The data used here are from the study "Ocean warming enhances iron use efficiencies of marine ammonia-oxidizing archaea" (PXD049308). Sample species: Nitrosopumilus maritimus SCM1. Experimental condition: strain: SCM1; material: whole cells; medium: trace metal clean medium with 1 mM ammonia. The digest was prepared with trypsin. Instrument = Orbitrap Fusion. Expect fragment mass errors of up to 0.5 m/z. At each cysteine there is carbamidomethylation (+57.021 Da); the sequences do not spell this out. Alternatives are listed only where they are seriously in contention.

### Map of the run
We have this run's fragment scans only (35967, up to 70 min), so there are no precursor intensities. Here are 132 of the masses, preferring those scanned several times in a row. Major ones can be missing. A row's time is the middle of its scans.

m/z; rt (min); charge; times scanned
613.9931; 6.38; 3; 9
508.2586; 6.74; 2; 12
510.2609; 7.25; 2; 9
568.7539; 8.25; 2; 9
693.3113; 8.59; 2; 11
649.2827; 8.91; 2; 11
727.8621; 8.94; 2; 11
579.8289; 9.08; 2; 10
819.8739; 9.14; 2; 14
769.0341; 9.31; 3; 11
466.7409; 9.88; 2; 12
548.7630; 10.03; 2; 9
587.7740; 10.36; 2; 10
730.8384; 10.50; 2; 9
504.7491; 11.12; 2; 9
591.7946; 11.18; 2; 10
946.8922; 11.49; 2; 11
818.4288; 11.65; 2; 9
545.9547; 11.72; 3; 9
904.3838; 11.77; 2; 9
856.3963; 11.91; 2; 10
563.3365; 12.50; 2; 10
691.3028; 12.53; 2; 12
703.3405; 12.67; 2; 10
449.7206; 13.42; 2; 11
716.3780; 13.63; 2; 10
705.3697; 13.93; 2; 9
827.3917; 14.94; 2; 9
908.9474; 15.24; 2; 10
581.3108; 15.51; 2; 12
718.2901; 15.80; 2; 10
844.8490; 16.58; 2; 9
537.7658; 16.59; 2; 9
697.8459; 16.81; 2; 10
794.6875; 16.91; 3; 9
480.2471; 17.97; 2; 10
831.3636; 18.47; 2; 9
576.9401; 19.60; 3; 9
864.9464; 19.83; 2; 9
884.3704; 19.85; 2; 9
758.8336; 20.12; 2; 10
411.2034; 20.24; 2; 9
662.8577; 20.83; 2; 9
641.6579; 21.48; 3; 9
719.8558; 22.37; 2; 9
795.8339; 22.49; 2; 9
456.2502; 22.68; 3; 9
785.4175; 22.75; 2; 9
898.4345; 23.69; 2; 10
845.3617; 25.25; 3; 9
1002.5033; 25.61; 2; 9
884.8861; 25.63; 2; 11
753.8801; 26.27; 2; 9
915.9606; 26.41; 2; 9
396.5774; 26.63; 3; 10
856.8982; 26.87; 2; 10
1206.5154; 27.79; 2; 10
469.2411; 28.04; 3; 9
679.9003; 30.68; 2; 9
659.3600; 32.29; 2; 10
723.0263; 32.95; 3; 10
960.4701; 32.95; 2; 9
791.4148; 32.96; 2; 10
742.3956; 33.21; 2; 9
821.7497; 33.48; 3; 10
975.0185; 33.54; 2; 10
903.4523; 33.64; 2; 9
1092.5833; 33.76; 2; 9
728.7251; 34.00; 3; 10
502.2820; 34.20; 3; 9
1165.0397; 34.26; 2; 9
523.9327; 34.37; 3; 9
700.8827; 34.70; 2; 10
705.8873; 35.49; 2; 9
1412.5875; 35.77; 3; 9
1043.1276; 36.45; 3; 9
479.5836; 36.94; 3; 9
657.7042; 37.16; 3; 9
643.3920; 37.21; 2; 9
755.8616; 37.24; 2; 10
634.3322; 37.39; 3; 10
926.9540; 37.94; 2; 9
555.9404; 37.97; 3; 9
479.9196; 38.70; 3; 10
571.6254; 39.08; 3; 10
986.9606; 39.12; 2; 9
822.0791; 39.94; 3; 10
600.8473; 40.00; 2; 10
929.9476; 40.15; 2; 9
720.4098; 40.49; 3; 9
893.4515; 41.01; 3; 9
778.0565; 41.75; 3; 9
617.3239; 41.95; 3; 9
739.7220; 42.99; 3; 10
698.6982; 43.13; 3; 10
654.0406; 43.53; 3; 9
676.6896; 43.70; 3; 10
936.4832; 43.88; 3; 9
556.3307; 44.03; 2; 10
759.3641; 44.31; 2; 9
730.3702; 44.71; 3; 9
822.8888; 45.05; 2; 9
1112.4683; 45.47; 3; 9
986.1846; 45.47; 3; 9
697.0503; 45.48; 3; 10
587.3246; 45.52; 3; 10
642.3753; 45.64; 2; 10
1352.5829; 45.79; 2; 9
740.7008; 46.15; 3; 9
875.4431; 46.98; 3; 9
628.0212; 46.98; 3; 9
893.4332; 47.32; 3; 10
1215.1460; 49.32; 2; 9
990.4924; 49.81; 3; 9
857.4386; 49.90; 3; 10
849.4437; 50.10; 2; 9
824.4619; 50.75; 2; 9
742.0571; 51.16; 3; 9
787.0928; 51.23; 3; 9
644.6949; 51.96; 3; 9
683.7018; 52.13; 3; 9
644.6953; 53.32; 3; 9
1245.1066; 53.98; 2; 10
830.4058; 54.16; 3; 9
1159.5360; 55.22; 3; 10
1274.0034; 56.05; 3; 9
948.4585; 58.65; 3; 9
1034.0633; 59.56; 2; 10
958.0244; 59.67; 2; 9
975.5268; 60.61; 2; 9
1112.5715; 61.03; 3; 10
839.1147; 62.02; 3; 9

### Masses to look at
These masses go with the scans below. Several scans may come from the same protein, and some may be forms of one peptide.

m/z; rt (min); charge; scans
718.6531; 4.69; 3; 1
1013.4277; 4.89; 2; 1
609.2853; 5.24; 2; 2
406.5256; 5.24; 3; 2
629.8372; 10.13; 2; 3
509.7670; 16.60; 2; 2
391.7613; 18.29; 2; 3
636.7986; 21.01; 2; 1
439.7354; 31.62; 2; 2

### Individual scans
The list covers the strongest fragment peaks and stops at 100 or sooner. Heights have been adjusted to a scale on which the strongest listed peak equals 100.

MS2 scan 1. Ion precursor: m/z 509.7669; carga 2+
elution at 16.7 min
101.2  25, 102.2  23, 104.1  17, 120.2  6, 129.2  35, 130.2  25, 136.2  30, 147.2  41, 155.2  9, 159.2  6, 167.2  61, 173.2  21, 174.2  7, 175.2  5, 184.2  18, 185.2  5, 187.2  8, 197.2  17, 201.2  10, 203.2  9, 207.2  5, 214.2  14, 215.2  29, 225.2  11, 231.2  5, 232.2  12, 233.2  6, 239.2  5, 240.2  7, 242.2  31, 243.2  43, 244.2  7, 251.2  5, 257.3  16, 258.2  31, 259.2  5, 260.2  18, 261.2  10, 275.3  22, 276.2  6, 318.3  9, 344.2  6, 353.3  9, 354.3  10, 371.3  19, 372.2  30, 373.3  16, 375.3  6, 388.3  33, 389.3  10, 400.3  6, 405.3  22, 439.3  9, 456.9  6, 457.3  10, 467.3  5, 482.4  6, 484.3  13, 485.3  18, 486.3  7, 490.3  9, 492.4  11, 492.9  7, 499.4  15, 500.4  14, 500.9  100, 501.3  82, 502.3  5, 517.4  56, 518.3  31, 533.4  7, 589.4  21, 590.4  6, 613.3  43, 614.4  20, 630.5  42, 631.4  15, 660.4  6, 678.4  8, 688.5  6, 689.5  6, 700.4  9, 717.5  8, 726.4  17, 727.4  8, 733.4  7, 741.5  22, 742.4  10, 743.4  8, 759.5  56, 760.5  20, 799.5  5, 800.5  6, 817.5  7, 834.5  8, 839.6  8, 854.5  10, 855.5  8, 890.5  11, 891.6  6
Ion assignments: 147.2 is y1 +K | 275.3 is y2 +Q | 388.3 is y3 +L | 517.4 is y4 +E | 630.5 is y5 +I | 759.5 is y6 +E | 890.5 is y7 +M | 260.2 is b2 +QM | 502.3 is b4 +EI | 129.2 is y1-18 | 257.3 is y2-18 | 258.2 is y2-17 | 499.4 is y4-18 | 741.5 is y6-18 | 242.2 is b2-18 | 243.2 is b2-17 | 371.3 is b3-18 | 372.2 is b3-17 | 484.3 is b4-18 | 485.3 is b4-17 | 613.3 is b5-18 | 726.4 is b6-18 | 854.5 is b7-18 | 101.2 is a1 | 232.2 is a2 | 500.9 is p-18^2 | 104.1 is imm. M | 486.3 is b4-17 iso1 | 742.4 is y6-18 iso1 | 760.5 is y6 iso1 | 891.6 is y7 iso1
Sequence: QMEIELQK
Reliability: almost certain
Alternative assignments: none

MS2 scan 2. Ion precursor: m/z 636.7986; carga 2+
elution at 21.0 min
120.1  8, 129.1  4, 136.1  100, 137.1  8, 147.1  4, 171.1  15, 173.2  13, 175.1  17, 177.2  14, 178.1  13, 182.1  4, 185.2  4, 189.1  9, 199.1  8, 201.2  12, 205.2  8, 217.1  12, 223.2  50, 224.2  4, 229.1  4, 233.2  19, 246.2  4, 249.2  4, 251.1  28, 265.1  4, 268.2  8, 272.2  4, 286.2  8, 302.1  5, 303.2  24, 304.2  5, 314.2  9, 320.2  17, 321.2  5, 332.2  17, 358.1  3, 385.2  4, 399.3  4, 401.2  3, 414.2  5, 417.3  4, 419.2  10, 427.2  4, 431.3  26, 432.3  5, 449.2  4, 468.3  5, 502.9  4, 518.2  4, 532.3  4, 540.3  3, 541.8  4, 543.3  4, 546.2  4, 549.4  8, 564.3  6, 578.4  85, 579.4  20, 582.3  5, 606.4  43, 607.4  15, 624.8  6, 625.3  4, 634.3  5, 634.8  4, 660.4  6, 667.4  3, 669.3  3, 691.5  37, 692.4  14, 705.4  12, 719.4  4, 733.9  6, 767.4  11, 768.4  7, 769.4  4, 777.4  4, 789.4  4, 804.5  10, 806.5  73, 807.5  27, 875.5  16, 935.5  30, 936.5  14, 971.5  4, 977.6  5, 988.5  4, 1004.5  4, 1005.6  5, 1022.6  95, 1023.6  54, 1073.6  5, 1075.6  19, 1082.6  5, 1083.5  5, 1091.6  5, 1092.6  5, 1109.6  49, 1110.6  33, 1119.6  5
Ion assignments: 175.1 is y1 +R | 246.2 is y2 +A | 303.2 is y3 +G | 431.3 is y4 +Q | 578.4 is y5 +F | 691.5 is y6 +I | 806.5 is y7 +D | 935.5 is y8 +E | 468.3 is y8^2 | 1022.6 is y9 +S | 1109.6 is y10 +S | 251.1 is b2 +YS | 582.3 is b5 +SED | 286.2 is y3-17 | 414.2 is y4-17 | 789.4 is y7-17 | 1004.5 is y9-18 | 1005.6 is y9-17 | 1091.6 is y10-18 | 1092.6 is y10-17 | 233.2 is b2-18 | 320.2 is b3-18 | 449.2 is b4-18 | 564.3 is b5-18 | 223.2 is a2 | 667.4 is a6 | 120.1 is imm. F | 432.3 is y4 iso1 | 579.4 is y5 iso1 | 692.4 is y6 iso1 | 807.5 is y7 iso1 | 936.5 is y8 iso1 | 1023.6 is y9 iso1 | 1110.6 is y10 iso1
Sequence: YSSEDIFQGAR
Reliability: almost certain
Alternative assignments: none

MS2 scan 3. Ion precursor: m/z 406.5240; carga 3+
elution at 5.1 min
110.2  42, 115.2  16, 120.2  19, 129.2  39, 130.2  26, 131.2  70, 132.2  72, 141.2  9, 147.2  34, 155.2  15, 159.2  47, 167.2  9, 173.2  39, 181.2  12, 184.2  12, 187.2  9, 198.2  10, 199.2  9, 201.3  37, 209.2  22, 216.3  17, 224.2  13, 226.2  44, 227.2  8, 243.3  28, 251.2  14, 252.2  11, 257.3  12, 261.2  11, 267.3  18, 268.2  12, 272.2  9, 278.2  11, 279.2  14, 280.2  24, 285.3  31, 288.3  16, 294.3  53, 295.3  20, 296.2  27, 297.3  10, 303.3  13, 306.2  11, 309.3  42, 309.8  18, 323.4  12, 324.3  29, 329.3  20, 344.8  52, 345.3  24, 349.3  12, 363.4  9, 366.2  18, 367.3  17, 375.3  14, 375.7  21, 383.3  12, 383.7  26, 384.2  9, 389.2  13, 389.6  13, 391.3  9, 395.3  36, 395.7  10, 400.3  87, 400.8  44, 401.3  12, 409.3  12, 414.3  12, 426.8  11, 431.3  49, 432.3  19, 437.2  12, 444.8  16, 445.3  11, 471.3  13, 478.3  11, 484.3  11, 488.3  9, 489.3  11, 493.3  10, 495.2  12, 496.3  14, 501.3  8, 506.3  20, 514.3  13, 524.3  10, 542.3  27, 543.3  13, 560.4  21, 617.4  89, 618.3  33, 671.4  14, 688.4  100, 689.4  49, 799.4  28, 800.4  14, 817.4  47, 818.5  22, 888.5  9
Ion assignments: 147.2 is y1 +K | 294.3 is y2 +F | 431.3 is y3 +H | 560.4 is y4 +E | 617.4 is y5 +G | 309.3 is y5^2 | 688.4 is y6 +A | 344.8 is y6^2 | 817.4 is y7 +E | 409.3 is y7^2 | 888.5 is y8 +A | 444.8 is y8^2 | 488.3 is y9^2 +S | 243.3 is b2 +NQ | 129.2 is y1-18 | 414.3 is y3-17 | 542.3 is y4-18 | 226.2 is b2-17 | 383.3 is b4-18 | 400.8 is p-18^3 | 110.2 is imm. H | 120.2 is imm. F | 432.3 is y3 iso1 | 618.3 is y5 iso1 | 689.4 is y6 iso1 | 818.5 is y7 iso1
Sequence: NQSAEAGEHFK
Reliability: almost certain
Alternative assignments: none

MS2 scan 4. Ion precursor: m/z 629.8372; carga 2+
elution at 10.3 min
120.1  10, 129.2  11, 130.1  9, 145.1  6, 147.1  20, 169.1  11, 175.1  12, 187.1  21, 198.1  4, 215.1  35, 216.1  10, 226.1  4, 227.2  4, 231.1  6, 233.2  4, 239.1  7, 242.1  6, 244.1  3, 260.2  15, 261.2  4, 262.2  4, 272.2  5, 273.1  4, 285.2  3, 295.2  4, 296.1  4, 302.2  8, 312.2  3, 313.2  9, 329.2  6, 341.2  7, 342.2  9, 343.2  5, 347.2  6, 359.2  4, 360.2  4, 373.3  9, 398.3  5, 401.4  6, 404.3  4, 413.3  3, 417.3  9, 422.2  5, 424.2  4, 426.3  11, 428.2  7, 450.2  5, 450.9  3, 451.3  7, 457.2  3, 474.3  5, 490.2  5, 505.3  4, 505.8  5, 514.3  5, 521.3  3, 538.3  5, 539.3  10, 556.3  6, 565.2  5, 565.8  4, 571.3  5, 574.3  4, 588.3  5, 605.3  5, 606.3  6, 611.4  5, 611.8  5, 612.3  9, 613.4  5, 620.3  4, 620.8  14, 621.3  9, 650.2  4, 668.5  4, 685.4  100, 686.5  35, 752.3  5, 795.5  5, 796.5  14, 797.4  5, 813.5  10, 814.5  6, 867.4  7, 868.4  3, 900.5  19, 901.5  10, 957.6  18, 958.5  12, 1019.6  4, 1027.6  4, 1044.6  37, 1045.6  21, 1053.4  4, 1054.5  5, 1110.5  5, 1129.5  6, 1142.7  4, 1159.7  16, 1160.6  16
Ion assignments: 147.1 is y1 +K | 260.2 is y2 +I | 373.3 is y3 +I | 474.3 is y4 +T | 588.3 is y5 +N | 685.4 is y6 +P | 813.5 is y7 +Q | 900.5 is y8 +S | 957.6 is y9 +G | 1044.6 is y10 +S | 1159.7 is y11 +D | 215.1 is b2 +VD | 302.2 is b3 +S | 359.2 is b4 +G | 574.3 is b6 +SQ | 129.2 is y1-18 | 668.5 is y6-17 | 795.5 is y7-18 | 796.5 is y7-17 | 1027.6 is y10-17 | 1142.7 is y11-17 | 341.2 is b4-18 | 428.2 is b5-18 | 556.3 is b6-18 | 187.1 is a2 | 620.8 is p-18^2 | 686.5 is y6 iso1 | 797.4 is y7-17 iso1 | 814.5 is y7 iso1 | 901.5 is y8 iso1 | 958.5 is y9 iso1 | 1045.6 is y10 iso1
Sequence: VDSGSQPNTIIK
Reliability: almost certain
Alternative assignments: none

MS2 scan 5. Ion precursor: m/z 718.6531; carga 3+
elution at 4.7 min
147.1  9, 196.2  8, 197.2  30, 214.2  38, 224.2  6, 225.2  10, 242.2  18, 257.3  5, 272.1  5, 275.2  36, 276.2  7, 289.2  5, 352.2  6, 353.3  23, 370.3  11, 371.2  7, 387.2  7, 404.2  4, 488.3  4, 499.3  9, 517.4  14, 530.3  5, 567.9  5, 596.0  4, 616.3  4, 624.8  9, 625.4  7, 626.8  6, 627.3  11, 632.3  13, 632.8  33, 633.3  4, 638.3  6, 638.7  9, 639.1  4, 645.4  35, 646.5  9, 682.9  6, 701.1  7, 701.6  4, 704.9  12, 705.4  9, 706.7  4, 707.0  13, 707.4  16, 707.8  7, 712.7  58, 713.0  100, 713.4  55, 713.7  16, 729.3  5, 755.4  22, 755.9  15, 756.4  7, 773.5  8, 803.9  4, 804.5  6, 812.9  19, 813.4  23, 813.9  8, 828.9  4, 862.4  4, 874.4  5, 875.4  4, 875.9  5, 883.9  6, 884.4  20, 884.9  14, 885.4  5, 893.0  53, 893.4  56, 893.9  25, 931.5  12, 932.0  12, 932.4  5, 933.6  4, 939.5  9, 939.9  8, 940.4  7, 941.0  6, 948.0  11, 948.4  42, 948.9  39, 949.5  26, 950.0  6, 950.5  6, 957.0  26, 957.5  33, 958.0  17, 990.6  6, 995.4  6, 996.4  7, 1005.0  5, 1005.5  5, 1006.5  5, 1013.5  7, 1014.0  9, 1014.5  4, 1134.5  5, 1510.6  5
Ion assignments: 147.1 is y1 +K | 275.2 is y2 +K | 645.4 is y6 | 773.5 is y7 +K | 990.6 is y9 +GC | 1134.5 is y11 +GS | 567.9 is y11^2 | 624.8 is y12^2 +N | 704.9 is y13^2 +C | 813.4 is y15^2 +DT | 893.0 is y16^2 +C | 957.0 is y17^2 +Q | 638.7 is y17^3 | 1013.5 is y18^2 +I | 242.2 is b2 +QI | 370.3 is b3 +Q | 257.3 is y2-18 | 948.0 is y17-18^2 | 224.2 is b2-18 | 225.2 is b2-17 | 352.2 is b3-18 | 353.3 is b3-17 | 729.3 is b6-17 | 931.5 is b17-18^2 | 214.2 is a2 | 627.3 is b5-18 or y6-18 | 713.0 is p-18^3 | 646.5 is y6 iso1
Sequence: QIQCDTCNGSGCKPGTDKK
Reliability: almost certain
Alternative assignments: none

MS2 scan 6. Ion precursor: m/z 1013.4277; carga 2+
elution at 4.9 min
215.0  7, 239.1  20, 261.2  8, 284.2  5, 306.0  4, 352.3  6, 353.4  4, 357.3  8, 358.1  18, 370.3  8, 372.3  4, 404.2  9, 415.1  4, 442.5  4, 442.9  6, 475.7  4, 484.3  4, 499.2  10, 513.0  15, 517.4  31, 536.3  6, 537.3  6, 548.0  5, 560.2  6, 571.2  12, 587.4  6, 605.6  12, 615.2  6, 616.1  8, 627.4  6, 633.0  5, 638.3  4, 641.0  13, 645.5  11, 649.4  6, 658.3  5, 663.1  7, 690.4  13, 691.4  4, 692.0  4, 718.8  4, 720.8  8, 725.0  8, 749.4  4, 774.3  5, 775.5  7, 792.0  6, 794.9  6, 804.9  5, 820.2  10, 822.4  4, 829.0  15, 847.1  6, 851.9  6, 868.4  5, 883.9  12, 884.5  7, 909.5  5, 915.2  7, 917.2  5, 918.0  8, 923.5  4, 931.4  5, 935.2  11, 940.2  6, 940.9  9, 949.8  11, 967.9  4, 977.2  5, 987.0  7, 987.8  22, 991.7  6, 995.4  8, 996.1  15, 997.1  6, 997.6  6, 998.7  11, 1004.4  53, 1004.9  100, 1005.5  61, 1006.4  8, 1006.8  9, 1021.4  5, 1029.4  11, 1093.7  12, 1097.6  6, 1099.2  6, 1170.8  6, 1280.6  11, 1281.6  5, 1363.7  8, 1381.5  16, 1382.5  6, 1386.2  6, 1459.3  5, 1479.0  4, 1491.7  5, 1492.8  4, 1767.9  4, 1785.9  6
Against scan 5, the neutral mass is about 128.10 Da lighter. Shared peaks include that scan's b3. Shifted by that mass, divided by the ion's charge: that scan's y6 to 517.4 (y5 here), y11 to 1006.8 (y10 here), y13^2 to 641.0 (y12^2 here), y16^2 to 829.0 (y15^2 here).
Ion assignments: 517.4 is y5 | 1006.8 is y10 | 1280.6 is y12 +CN | 641.0 is y12^2 | 829.0 is y15^2 +CDT | 370.3 is b3 +QIQ | 499.2 is y5-18 | 1767.9 is y16-17 | 883.9 is y16-18^2 | 352.3 is b3-18 | 1491.7 is b13-18 | 645.5 is y6 or b5 | 949.8 is y17^2 or y9 | 1363.7 is y13-18 or b12-18 | 1381.5 is b12 or y13 | 1004.4 is p-18^2 | 1281.6 is y12 iso1 | 1492.8 is b13-18 iso1
Sequence: QIQCDTCNGSGCKPGTDK
Reliability: almost certain
Alternative assignments: none

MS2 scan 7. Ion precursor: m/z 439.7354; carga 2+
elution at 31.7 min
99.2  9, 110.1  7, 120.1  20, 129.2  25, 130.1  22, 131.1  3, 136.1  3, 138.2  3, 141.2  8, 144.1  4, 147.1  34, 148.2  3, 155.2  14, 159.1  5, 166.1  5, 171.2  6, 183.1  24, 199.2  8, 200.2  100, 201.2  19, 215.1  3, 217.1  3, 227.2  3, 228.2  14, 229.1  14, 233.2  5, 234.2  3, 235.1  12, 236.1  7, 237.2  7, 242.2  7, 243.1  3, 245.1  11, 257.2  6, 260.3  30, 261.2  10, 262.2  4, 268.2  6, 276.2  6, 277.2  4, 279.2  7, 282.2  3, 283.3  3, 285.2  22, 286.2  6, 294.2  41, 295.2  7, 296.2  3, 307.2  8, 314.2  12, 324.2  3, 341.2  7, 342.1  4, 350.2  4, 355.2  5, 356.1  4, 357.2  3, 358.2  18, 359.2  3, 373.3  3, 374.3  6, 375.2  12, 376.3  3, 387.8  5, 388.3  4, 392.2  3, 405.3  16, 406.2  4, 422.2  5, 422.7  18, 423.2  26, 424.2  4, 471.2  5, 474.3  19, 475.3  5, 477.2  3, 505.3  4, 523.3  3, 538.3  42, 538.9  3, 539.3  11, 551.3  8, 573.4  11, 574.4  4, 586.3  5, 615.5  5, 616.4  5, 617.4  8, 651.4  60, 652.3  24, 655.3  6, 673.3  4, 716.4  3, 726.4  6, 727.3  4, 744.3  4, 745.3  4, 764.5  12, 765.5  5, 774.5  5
Ion assignments: 147.1 is y1 +K | 294.2 is y2 +F | 423.2 is y3 +E | 538.3 is y4 +D | 651.4 is y5 +L | 764.5 is y6 +L | 228.2 is b2 +NL | 341.2 is b3 +L | 129.2 is y1-18 | 276.2 is y2-18 | 405.3 is y3-18 | 324.2 is b3-17 | 200.2 is a2 | 120.1 is imm. F | 424.2 is y3 iso1 | 652.3 is y5 iso1 | 765.5 is y6 iso1
Sequence: NLLDEFK
Reliability: almost certain
Alternative assignments: none

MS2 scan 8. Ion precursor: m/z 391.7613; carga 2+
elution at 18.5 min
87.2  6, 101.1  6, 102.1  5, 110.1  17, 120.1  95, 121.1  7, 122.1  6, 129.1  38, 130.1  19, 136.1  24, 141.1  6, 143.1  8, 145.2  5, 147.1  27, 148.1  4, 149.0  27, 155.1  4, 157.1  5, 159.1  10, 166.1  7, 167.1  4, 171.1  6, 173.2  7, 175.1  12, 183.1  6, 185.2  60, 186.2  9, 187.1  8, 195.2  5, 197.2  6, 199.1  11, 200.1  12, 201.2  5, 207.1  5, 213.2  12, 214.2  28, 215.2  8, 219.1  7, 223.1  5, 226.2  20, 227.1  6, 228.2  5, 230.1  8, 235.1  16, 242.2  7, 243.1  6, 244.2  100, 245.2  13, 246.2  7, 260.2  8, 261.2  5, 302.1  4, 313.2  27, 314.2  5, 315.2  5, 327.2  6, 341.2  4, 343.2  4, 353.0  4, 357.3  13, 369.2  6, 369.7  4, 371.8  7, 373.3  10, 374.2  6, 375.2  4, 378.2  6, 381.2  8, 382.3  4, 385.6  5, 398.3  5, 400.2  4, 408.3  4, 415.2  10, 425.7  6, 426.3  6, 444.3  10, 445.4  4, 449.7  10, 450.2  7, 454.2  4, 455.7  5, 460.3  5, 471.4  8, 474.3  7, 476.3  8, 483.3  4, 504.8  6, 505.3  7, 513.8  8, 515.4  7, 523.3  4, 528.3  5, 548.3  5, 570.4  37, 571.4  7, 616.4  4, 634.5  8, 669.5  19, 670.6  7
Ion assignments: 147.1 is y1 +K | 244.2 is y2 +P | 357.3 is y3 +I | 471.4 is y4 +N | 570.4 is y5 +V | 669.5 is y6 +V | 213.2 is b2 +IV | 426.3 is b4 +VN | 129.1 is y1-18 | 226.2 is y2-18 | 195.2 is b2-18 | 408.3 is b4-18 | 185.2 is a2 | 571.4 is y5 iso1 | 670.6 is y6 iso1
Sequence: IVVNIPK
Reliability: almost certain
Alternative assignments: none

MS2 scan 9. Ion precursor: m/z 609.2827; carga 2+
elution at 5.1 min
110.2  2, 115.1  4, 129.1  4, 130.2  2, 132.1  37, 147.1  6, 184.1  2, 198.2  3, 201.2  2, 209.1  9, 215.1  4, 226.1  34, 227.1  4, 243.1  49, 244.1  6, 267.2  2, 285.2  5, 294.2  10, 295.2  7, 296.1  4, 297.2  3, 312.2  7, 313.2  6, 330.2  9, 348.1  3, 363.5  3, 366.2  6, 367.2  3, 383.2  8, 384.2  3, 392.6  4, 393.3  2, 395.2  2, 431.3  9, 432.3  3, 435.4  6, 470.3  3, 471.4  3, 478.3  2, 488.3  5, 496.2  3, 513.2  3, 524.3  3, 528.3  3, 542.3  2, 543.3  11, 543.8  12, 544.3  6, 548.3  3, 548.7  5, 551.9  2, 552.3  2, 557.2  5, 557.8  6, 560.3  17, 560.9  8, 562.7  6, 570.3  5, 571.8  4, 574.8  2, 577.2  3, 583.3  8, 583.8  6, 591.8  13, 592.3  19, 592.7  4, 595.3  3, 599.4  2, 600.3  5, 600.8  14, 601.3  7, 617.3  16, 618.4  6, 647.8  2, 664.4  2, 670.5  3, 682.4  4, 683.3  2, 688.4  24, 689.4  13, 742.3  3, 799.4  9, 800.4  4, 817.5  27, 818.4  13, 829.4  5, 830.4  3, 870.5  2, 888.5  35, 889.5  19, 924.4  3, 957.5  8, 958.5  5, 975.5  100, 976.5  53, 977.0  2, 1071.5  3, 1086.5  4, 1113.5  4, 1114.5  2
The same neutral mass as scan 3, in a different charge state and at about the same time. Recurring here: that scan's y1, y2, y3, y4, y5, y6, y7 and y8.
Ion assignments: 147.1 is y1 +K | 294.2 is y2 +F | 431.3 is y3 +H | 560.3 is y4 +E | 617.3 is y5 +G | 688.4 is y6 +A | 817.5 is y7 +E | 888.5 is y8 +A | 975.5 is y9 +S | 243.1 is b2 +NQ | 330.2 is b3 +S | 601.3 is b6 +AEA | 924.4 is b9 +GEH | 1071.5 is b10 +F | 129.1 is y1-18 | 542.3 is y4-18 | 599.4 is y5-18 | 799.4 is y7-18 | 870.5 is y8-18 | 957.5 is y9-18 | 1086.5 is y10-17 | 226.1 is b2-17 | 312.2 is b3-18 | 383.2 is b4-18 | 513.2 is b5-17 | 583.3 is b6-18 | 215.1 is a2 | 543.3 is y4-17 or y10-18^2 | 110.2 is imm. H | 432.3 is y3 iso1 | 618.4 is y5 iso1 | 689.4 is y6 iso1 | 818.4 is y7 iso1 | 889.5 is y8 iso1 | 976.5 is y9 iso1
Sequence: NQSAEAGEHFK
Reliability: almost certain
Alternative assignments: none

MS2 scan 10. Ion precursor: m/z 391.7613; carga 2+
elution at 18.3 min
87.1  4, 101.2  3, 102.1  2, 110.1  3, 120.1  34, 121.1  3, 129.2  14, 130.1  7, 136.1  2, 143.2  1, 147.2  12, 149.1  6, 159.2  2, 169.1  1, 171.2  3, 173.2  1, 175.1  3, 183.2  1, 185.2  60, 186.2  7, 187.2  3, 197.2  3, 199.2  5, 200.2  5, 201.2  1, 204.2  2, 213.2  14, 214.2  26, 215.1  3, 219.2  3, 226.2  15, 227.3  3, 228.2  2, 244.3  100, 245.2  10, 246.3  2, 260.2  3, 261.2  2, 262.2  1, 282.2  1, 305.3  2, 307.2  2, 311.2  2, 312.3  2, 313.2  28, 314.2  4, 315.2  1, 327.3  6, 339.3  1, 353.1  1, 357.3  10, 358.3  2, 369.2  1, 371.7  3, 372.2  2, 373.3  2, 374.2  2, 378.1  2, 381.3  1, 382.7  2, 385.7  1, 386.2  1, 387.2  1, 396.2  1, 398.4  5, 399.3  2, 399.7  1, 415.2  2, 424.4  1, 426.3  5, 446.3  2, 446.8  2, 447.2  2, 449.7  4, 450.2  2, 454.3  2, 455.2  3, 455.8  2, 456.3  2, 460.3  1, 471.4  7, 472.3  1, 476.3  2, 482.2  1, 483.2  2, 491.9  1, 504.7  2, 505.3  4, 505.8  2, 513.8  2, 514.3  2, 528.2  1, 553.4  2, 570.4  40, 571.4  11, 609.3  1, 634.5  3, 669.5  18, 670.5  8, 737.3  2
The same precursor as scan 8 and at about the same time. Recurring here: scan 8's b2, b4, y1, y2, y3, y4, y5 and y6.
Ion assignments: 147.2 is y1 +K | 244.3 is y2 +P | 357.3 is y3 +I | 471.4 is y4 +N | 570.4 is y5 +V | 669.5 is y6 +V | 213.2 is b2 +IV | 426.3 is b4 +VN | 129.2 is y1-18 | 226.2 is y2-18 | 454.3 is y4-17 | 185.2 is a2 | 398.4 is a4 | 358.3 is y3 iso1 | 472.3 is y4 iso1 | 571.4 is y5 iso1 | 670.5 is y6 iso1
Sequence: IVVNIPK
Reliability: almost certain
Alternative assignments: none

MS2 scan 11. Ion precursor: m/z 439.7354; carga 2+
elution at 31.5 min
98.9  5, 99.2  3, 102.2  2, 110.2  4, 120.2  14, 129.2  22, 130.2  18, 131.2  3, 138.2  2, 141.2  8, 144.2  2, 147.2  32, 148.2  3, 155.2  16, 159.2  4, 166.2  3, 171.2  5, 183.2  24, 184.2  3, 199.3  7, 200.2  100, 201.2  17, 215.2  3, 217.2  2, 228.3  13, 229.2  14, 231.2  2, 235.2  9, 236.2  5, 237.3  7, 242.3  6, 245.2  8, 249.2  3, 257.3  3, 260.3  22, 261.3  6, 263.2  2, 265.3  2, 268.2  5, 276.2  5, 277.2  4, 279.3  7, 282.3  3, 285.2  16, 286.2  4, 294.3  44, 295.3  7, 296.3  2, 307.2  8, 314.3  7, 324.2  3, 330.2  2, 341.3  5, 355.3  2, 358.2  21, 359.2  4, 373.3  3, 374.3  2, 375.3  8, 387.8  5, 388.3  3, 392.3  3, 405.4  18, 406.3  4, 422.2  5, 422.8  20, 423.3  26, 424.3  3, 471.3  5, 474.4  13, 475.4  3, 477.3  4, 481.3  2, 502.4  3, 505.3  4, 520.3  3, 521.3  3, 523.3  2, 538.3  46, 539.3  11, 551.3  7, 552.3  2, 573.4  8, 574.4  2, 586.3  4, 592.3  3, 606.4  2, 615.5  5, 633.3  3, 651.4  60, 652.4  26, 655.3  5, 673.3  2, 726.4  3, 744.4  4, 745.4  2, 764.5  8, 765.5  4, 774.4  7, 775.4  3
Same precursor as scan 7 and at about the same time. Recurring here: scan 7's b2, b3, y1, y2, y3, y4, y5 and y6.
Ion assignments: 147.2 is y1 +K | 294.3 is y2 +F | 423.3 is y3 +E | 538.3 is y4 +D | 651.4 is y5 +L | 764.5 is y6 +L | 228.3 is b2 +NL | 341.3 is b3 +L | 129.2 is y1-18 | 276.2 is y2-18 | 405.4 is y3-18 | 520.3 is y4-18 | 324.2 is b3-17 | 200.2 is a2 | 120.2 is imm. F | 424.3 is y3 iso1 | 539.3 is y4 iso1 | 652.4 is y5 iso1 | 765.5 is y6 iso1
Sequence: NLLDEFK
Reliability: almost certain
Alternative assignments: none

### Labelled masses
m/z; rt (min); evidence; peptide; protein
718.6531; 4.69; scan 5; QIQCDTCNGSGCKPGTDKK; Chaperone protein DnaJ (A9A136)
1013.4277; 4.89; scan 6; QIQCDTCNGSGCKPGTDK; Chaperone protein DnaJ (A9A136)
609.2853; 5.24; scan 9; NQSAEAGEHFK; Chaperone protein DnaJ (A9A136)
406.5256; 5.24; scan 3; NQSAEAGEHFK; Chaperone protein DnaJ (A9A136)
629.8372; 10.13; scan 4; VDSGSQPNTIIK; Chaperone protein DnaJ (A9A136)
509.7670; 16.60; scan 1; QMEIELQK; Chaperone protein DnaJ (A9A136)
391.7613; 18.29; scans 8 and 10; IVVNIPK; Chaperone protein DnaJ (A9A136)
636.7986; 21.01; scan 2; YSSEDIFQGAR; Chaperone protein DnaJ (A9A136)
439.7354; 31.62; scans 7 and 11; NLLDEFK; Chaperone protein DnaJ (A9A136)

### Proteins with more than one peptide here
- Scans 1, 2, 3, 4, 5, 6, 7, 8, 9, 10 and 11: 8 peptides of Chaperone protein DnaJ (Nmar_0097, A9A136). These scans cover residues 38-48, 78-88, 143-169, 305-316, 337-343 and 351-357 of its 361 residues.